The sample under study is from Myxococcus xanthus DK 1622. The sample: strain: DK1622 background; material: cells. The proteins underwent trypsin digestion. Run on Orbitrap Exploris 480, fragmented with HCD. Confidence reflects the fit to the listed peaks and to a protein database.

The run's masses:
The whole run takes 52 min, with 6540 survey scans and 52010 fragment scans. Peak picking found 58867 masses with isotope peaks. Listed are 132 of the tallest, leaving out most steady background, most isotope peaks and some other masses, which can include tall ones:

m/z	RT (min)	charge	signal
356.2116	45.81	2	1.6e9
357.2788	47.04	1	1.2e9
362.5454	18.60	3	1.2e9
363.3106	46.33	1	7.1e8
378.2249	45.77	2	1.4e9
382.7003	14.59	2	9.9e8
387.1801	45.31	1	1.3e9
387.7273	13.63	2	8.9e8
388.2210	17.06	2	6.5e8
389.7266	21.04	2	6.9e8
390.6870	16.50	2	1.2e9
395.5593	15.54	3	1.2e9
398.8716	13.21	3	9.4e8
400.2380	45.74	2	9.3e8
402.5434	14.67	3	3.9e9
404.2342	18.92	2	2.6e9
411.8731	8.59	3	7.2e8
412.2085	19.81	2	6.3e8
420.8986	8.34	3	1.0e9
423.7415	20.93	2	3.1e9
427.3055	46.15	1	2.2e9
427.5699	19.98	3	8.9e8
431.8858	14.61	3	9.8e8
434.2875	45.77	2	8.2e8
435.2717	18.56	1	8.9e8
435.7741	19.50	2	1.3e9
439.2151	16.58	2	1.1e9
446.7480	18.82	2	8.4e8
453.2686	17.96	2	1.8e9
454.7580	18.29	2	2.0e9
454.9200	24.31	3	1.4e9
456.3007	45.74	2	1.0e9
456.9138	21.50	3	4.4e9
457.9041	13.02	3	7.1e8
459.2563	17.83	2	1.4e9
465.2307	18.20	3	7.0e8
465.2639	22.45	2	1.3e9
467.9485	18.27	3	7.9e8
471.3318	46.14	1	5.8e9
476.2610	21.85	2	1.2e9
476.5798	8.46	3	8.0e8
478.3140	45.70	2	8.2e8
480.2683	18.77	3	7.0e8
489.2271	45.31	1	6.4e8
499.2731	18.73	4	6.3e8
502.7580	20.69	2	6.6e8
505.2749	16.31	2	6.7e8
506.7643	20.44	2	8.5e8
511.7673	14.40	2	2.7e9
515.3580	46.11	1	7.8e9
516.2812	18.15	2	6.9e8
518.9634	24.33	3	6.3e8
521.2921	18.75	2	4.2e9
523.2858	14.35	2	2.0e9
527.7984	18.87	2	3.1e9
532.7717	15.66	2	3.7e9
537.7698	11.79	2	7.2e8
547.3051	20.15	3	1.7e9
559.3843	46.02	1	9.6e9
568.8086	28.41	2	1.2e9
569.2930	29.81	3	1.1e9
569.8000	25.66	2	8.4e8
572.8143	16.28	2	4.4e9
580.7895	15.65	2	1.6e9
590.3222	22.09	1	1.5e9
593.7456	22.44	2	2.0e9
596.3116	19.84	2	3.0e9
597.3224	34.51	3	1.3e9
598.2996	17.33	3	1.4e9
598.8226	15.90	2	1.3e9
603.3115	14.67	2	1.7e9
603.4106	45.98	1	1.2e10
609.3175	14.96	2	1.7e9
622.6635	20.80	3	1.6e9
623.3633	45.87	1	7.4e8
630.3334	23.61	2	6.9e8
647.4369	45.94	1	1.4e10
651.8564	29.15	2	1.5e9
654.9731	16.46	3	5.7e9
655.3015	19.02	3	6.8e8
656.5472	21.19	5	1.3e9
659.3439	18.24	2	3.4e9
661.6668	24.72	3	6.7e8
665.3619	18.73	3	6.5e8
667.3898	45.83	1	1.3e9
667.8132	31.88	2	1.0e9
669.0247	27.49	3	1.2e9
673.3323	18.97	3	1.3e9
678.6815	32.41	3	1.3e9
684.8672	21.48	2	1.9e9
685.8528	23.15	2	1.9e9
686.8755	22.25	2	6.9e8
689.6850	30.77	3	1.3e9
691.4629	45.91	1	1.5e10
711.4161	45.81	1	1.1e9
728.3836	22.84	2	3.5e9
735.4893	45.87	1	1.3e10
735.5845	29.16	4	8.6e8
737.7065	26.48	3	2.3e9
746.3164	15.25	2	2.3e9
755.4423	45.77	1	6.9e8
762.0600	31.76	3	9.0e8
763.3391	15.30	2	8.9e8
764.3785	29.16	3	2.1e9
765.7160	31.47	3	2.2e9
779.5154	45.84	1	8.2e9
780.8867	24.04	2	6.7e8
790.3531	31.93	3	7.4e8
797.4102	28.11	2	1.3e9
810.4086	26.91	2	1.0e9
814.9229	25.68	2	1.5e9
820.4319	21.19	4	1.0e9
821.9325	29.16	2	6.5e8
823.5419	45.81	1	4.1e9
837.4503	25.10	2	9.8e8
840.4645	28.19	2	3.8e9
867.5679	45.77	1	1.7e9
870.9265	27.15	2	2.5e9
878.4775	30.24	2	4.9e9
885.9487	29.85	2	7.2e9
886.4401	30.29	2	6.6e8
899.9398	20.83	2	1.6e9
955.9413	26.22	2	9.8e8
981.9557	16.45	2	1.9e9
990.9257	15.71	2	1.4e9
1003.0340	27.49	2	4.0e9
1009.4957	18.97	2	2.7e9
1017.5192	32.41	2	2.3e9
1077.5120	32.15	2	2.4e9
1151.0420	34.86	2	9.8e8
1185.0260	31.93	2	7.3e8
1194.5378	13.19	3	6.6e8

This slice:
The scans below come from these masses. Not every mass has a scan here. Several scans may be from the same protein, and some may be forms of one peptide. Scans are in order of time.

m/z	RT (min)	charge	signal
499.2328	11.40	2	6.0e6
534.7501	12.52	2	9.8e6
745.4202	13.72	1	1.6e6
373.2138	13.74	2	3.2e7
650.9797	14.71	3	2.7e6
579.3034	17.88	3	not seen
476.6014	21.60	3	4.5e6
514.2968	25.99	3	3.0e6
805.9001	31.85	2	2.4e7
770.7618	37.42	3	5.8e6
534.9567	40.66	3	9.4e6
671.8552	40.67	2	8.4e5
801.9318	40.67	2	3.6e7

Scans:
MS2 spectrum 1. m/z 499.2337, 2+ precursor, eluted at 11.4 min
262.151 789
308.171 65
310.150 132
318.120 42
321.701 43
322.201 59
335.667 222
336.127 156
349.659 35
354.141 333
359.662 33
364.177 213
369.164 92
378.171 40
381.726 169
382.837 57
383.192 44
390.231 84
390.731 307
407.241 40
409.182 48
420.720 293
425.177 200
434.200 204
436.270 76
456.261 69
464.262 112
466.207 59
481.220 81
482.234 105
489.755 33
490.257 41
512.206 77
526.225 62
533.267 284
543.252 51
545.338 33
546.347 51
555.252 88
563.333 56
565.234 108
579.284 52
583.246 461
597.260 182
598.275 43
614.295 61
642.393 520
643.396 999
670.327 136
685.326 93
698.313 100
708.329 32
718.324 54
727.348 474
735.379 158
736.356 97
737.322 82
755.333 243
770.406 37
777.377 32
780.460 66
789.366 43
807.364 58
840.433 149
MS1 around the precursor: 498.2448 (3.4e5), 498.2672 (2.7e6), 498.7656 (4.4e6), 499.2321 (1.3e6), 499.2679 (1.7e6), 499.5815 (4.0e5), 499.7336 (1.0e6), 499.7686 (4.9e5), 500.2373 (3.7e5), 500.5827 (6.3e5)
Ions assigned: 482.234 -> y5 | 597.260 -> y6 | 698.313 -> y7 | 349.659 -> y7++ | 755.333 -> y8 | 378.171 -> y8++ | 737.322 -> y8-H2O | 369.164 -> y8-H2O++ | 383.192 -> b4-H2O | 807.364 -> b8-H2O
Best hit: ELGTDTHAPG
Probability: 0.80
Alternative assignments: none found

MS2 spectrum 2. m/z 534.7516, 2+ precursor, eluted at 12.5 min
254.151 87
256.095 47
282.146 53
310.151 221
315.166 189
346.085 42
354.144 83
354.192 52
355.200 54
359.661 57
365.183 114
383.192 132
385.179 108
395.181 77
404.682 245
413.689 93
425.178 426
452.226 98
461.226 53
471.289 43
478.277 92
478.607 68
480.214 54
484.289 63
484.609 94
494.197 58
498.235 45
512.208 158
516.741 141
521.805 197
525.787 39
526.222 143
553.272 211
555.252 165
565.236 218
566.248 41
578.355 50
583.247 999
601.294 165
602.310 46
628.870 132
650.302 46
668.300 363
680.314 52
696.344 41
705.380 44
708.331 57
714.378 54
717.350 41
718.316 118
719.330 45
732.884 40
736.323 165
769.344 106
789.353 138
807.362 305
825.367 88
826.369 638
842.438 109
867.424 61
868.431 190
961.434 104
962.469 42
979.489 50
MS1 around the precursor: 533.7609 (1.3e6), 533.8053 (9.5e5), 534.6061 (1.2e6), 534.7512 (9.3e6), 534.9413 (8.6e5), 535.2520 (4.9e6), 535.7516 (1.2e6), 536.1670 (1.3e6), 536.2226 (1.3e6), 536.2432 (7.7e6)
Ions assigned: 315.166 -> y4 | 452.226 -> y5 | 553.272 -> y6 | 668.300 -> y7 | 769.344 -> y8 | 385.179 -> y8++ | 826.369 -> y9 | 413.689 -> y9++ | 825.367 -> b8 | 404.682 -> y9-H2O++ | 461.226 -> y10-H2O++ | 282.146 -> b3-H2O | 383.192 -> b4-H2O | 736.323 -> b7-H2O | 807.362 -> b8-H2O | 961.434 -> b10-H2O | 310.151 -> internal THA | 354.144 -> internal DTH | 425.178 -> internal DTHA
Best hit: ELGTDTHAPGA
Probability: 0.99
Alternative assignments: none found

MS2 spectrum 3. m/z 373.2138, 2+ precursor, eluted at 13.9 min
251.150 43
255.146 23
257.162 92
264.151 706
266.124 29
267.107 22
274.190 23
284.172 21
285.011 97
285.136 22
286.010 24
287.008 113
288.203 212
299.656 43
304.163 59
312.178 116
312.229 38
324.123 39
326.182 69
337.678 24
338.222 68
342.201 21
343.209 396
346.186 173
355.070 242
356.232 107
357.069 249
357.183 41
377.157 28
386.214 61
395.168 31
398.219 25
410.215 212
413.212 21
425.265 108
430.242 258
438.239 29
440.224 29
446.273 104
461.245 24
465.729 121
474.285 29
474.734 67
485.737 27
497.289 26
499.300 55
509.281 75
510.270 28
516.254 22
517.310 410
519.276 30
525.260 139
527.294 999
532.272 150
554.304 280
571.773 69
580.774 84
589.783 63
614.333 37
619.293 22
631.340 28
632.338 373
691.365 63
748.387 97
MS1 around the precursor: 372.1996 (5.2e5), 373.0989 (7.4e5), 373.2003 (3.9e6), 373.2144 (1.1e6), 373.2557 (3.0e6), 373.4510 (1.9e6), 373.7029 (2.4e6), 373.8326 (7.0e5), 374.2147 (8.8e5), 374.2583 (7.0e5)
Ions assigned: 288.203 -> y2 | 446.273 -> y4 | 517.310 -> y5 | 632.338 -> y6 | 499.300 -> y5-H2O | 614.333 -> y6-H2O
Best hit: LDAGTLR
Probability: 0.85
Alternative assignments: none found
Probably co-isolated: VVLETEAGHEIHR (4+, m/z 373.20): 312.178 -> y2 | 312.229 -> b3 | 425.265 -> y3 | 554.304 -> y4 | 691.365 -> y5 | 748.387 -> y6

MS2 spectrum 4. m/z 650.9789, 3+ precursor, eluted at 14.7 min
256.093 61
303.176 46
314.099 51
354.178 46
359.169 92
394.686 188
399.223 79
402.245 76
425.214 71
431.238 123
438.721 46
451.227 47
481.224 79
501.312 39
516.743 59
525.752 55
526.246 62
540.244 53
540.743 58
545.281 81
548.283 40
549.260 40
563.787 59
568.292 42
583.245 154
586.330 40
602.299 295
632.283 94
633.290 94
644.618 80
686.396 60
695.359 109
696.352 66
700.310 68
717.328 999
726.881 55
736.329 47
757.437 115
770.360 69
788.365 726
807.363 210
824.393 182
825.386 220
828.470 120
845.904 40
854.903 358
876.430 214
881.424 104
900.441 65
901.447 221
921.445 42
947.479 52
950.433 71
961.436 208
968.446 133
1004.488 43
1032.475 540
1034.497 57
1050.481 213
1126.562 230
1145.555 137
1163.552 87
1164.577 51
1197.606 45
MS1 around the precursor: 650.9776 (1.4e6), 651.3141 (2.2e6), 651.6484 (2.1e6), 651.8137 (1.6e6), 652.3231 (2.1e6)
Relative to scan 2, this peptide measures about 882.43 Da heavier. The peaks in common include that scan's b8. Moved by the same mass, divided by the ion's charge: that scan's y4 to 1197.606 (y13 here), y9++ to 854.903 (y18++ here).
Ions assigned: 303.176 -> y2 | 431.238 -> y4 | 545.281 -> y5 | 602.299 -> y6 | 717.328 -> y7 | 359.169 -> y7++ | 788.365 -> y8 | 394.686 -> y8++ | 901.447 -> y9 | 451.227 -> y9++ | 1126.562 -> y12 | 563.787 -> y12++ | 1197.606 -> y13 | 854.903 -> y18++ | 825.386 -> b8 | 1050.481 -> b11 | 525.752 -> b11++ | 1163.552 -> b12 | 700.310 -> y7-NH3 | 845.904 -> y18-H2O++ | 736.329 -> b7-H2O | 807.363 -> b8-H2O | 961.436 -> b10-H2O | 481.224 -> b10-H2O++ | 1032.475 -> b11-H2O | 516.743 -> b11-H2O++ | 1145.555 -> b12-H2O
Best hit: ELGTDTHAPGALAN[+0.9840]GNGAQR
Probability: 0.98
Alternative assignments: none found

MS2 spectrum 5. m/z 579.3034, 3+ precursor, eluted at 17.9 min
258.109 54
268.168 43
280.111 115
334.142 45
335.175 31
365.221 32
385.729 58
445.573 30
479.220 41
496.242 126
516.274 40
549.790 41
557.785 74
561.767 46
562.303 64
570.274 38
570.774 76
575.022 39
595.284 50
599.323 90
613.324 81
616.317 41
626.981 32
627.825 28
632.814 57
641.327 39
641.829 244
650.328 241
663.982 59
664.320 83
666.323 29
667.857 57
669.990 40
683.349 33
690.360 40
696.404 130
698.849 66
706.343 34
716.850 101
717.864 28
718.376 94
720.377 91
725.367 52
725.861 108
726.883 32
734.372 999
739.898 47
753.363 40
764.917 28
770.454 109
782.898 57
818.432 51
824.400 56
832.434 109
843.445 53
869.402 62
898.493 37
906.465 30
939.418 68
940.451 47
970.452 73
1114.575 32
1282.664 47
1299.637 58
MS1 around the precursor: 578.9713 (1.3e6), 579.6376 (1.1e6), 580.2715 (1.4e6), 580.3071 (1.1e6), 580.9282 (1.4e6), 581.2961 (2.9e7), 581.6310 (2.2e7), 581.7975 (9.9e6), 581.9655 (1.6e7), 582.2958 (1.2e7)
Ions assigned: no assignments
Best hit: no peptide assigned

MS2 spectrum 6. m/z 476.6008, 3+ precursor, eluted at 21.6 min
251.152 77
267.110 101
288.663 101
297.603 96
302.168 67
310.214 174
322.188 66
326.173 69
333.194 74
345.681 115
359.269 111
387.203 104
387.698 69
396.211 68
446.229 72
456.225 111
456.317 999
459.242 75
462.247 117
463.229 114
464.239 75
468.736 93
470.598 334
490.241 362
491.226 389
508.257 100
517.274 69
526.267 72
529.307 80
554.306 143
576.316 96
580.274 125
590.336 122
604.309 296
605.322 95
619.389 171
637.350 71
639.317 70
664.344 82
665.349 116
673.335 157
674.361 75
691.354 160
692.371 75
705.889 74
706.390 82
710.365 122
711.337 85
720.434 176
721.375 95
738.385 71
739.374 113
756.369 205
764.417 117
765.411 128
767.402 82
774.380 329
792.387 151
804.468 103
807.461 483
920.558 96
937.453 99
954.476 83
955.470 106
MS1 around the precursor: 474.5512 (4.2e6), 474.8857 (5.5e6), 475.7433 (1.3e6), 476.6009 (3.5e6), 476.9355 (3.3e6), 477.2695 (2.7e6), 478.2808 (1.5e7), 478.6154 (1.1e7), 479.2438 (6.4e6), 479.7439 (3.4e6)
Ions assigned: 359.269 -> y3 | 456.317 -> y4 | 619.389 -> y5 | 720.434 -> y6 | 807.461 -> y7 | 920.558 -> y8 | 529.307 -> y9++ | 508.257 -> b4 | 490.241 -> b4-H2O | 491.226 -> b4-NH3 | 604.309 -> b5-NH3 | 302.168 -> b5-H2O++ | 691.354 -> b6-NH3 | 345.681 -> b6-H2O++ | 792.387 -> b7-NH3 | 396.211 -> b7-H2O++ | 954.476 -> b8-H2O | 955.470 -> b8-NH3 | 526.267 -> b9-H2O++ | 470.598 -> p-H2O+++ | 251.152 -> internal HI | 267.110 -> internal EH | 310.214 -> internal PLV
Best hit: QLEHISTYPLVK
Probability: 0.99
Alternative assignments: none found

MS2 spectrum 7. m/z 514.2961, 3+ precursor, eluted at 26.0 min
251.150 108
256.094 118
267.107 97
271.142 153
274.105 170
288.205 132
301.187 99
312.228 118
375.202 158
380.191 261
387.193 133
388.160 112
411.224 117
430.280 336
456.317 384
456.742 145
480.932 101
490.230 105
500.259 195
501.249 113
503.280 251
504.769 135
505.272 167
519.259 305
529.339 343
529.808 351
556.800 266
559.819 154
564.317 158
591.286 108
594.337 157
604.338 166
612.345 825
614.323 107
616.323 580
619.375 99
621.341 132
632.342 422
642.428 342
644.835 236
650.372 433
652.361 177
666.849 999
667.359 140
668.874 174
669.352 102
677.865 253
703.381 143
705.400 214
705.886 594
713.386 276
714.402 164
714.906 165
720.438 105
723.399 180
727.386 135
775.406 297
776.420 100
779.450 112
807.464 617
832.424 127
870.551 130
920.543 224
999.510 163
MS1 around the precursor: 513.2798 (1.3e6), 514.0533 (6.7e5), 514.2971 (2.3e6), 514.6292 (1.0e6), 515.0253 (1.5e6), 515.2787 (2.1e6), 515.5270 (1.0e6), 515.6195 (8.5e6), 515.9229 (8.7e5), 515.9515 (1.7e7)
Against scan 6, the neutral mass is about 113.09 Da heavier. Recurring here: that scan's y4, y5, y6, y7 and y8. Moved by the same mass: scan 6's b4 to 621.341 (b5 here).
Ions assigned: 456.317 -> y4 | 619.375 -> y5 | 720.438 -> y6 | 807.464 -> y7 | 920.543 -> y8 | 650.372 -> y11++ | 714.402 -> y12++ | 621.341 -> b5 | 411.224 -> b7++ | 705.400 -> y12-H2O++ | 705.886 -> y12-NH3++ | 380.191 -> internal LEH | 714.906 -> y12++ isotope
Best hit: LQLEHISTYPLVK
Probability: 0.99
Alternative assignments: none found

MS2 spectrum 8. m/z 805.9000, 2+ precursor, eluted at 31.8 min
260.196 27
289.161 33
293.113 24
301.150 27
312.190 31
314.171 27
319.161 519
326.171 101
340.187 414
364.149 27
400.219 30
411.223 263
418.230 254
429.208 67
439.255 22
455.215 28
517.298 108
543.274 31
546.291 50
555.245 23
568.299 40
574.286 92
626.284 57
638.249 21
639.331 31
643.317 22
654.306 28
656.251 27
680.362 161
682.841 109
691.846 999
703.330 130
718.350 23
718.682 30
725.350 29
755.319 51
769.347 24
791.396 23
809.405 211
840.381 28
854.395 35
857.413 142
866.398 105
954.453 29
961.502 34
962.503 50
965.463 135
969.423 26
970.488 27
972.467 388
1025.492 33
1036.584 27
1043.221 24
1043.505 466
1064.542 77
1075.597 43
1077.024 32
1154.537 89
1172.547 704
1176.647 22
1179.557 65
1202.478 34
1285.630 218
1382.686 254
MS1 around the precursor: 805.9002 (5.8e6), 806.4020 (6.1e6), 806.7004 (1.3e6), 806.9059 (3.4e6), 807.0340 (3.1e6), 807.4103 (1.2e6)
Ions assigned: no assignments
Best hit: none found

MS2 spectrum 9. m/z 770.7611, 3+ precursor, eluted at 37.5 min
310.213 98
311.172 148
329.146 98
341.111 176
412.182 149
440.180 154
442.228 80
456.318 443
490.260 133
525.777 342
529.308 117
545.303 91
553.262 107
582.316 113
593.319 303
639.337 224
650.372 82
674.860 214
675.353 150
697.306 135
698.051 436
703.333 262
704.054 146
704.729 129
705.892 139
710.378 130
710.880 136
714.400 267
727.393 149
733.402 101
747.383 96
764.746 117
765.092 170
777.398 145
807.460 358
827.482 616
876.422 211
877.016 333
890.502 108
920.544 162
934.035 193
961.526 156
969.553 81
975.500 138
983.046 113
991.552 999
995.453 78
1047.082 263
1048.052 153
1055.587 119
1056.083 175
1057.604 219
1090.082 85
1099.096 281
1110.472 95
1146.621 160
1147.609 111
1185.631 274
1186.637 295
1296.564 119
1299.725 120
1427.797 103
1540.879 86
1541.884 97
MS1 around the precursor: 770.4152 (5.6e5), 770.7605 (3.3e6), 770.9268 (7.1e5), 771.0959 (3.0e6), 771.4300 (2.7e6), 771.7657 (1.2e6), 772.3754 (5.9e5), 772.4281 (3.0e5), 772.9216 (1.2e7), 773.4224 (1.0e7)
Relative to scan 7, the neutral mass is about 769.39 Da heavier. The peaks in common include that scan's y4, y7, y8, y11++ and y12++.
Ions assigned: 456.318 -> y4 | 807.460 -> y7 | 920.544 -> y8 | 1057.604 -> y9 | 529.308 -> y9++ | 1186.637 -> y10 | 1299.725 -> y11 | 650.372 -> y11++ | 1427.797 -> y12 | 714.400 -> y12++ | 1540.879 -> y13 | 827.482 -> y14++ | 877.016 -> y15++ | 934.035 -> y16++ | 991.552 -> y17++ | 1055.587 -> y18++ | 704.054 -> y18+++ | 1099.096 -> y19++ | 705.892 -> y12-NH3++ | 983.046 -> y17-NH3++ | 1047.082 -> y18-NH3++ | 1090.082 -> y19-H2O++ | 311.172 -> b3-H2O | 765.092 -> p-NH3+++ | 310.213 -> internal PLV | 329.146 -> internal N[+0.9840]NV | 442.228 -> internal N[+0.9840]NVL | 1056.083 -> y18++ isotope | 1541.884 -> y13 isotope
Best hit: LSQN[+0.9840]NVLLQLEHISTYPLVK
Probability: 0.80
Alternative assignments: LSQNN[+0.9840]VLLQLEHISTYPLVK [0.15]

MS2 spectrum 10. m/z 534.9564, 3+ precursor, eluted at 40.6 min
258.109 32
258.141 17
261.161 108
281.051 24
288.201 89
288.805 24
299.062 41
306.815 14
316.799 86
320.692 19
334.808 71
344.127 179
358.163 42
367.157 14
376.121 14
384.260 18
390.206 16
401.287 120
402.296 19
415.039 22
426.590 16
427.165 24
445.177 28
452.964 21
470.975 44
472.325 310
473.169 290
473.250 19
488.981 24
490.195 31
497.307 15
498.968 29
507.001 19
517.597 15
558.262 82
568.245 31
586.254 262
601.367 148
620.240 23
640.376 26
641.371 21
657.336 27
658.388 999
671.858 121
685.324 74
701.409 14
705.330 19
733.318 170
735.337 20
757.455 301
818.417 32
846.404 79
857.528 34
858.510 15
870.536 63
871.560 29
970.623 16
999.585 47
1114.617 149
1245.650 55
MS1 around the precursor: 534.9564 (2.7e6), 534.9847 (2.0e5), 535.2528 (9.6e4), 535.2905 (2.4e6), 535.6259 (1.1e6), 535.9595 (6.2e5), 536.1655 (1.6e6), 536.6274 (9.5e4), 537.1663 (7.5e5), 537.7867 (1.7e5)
Ions assigned: 288.201 -> y2 | 401.287 -> y3 | 472.325 -> y4 | 601.367 -> y5 | 658.388 -> y6 | 757.455 -> y7 | 870.536 -> y8 | 999.585 -> y9 | 1114.617 -> y10 | 1245.650 -> y11 | 671.858 -> y12++ | 261.161 -> b2 | 733.318 -> b6 | 846.404 -> b7 | 384.260 -> y3-NH3 | 640.376 -> y6-H2O | 641.371 -> y6-NH3 | 320.692 -> y6-H2O++ | 705.330 -> a6 | 258.109 -> internal GEA | 344.127 -> internal PMD | 358.163 -> internal DEL | 473.169 -> internal PMDE | 586.254 -> internal PMDEL | 685.324 -> internal PMDELV
Best hit: FIPMDELVGEALLR
Probability: 0.99
Alternative assignments: none found

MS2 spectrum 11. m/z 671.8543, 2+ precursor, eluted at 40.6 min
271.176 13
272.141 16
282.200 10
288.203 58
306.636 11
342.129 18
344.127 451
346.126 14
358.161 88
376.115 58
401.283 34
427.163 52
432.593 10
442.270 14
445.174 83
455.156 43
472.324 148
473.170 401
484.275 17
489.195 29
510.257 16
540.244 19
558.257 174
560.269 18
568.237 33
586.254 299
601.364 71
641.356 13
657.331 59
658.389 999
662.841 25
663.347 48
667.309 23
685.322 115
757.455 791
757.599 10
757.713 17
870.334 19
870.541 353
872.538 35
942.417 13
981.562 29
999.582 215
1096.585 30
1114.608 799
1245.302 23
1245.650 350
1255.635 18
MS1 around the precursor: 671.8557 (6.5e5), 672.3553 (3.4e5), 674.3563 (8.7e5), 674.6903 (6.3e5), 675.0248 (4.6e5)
Against scan 10, this peptide measures about 260.15 Da lighter. The two peak together, so the shorter may have broken off the longer in the ion source. Shared peaks include that scan's y4, y5, y6, y7, y8, y9, y10 and y11. Shifted by that mass: scan 10's b6 to 473.170 (b4 here), b7 to 586.254 (b5 here).
Ions assigned: 288.203 -> y2 | 401.283 -> y3 | 472.324 -> y4 | 601.364 -> y5 | 658.389 -> y6 | 757.455 -> y7 | 870.541 -> y8 | 999.582 -> y9 | 1114.608 -> y10 | 1245.650 -> y11 | 344.127 -> b3 | 473.170 -> b4 | 586.254 -> b5 | 685.322 -> b6 | 942.417 -> b9 | 271.176 -> y2-NH3 | 641.356 -> y6-NH3 | 455.156 -> b4-H2O | 568.237 -> b5-H2O | 667.309 -> b6-H2O | 445.174 -> a4 | 558.257 -> a5 | 657.331 -> a6 | 663.347 -> p-NH3++ | 358.161 -> internal DEL | 376.115 -> internal MDE
Best hit: PMDELVGEALLR
Probability: 0.99
Alternative assignments: none found

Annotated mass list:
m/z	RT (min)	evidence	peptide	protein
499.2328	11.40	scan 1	ELGTDTHAPG (uncertain)	cynT, if the peptide is right
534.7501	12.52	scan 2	ELGTDTHAPGA	cynT
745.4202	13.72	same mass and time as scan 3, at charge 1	LDAGTLR	cynT
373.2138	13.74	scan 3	LDAGTLR	cynT
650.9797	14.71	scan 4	ELGTDTHAPGALAN[+0.9840]GNGAQR	cynT
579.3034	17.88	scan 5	unlabelled	-
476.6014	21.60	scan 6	QLEHISTYPLVK	cynT
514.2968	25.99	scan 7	LQLEHISTYPLVK	cynT
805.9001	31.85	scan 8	unlabelled	-
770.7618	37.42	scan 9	LSQN[+0.9840]NVLLQLEHISTYPLVK (site uncertain)	cynT
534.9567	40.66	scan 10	FIPMDELVGEALLR	cynT
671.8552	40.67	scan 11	PMDELVGEALLR	cynT
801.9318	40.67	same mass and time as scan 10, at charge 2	FIPMDELVGEALLR	cynT

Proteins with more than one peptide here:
- Scans 2, 3, 4, 6, 7, 9, 10 and 11: 8 peptides of carbonic anhydrase (cynT, Q1D328). These scans cover residues 154-173, 176-182 and 205-238 of its 246 residues. Scan 1 may belong here too.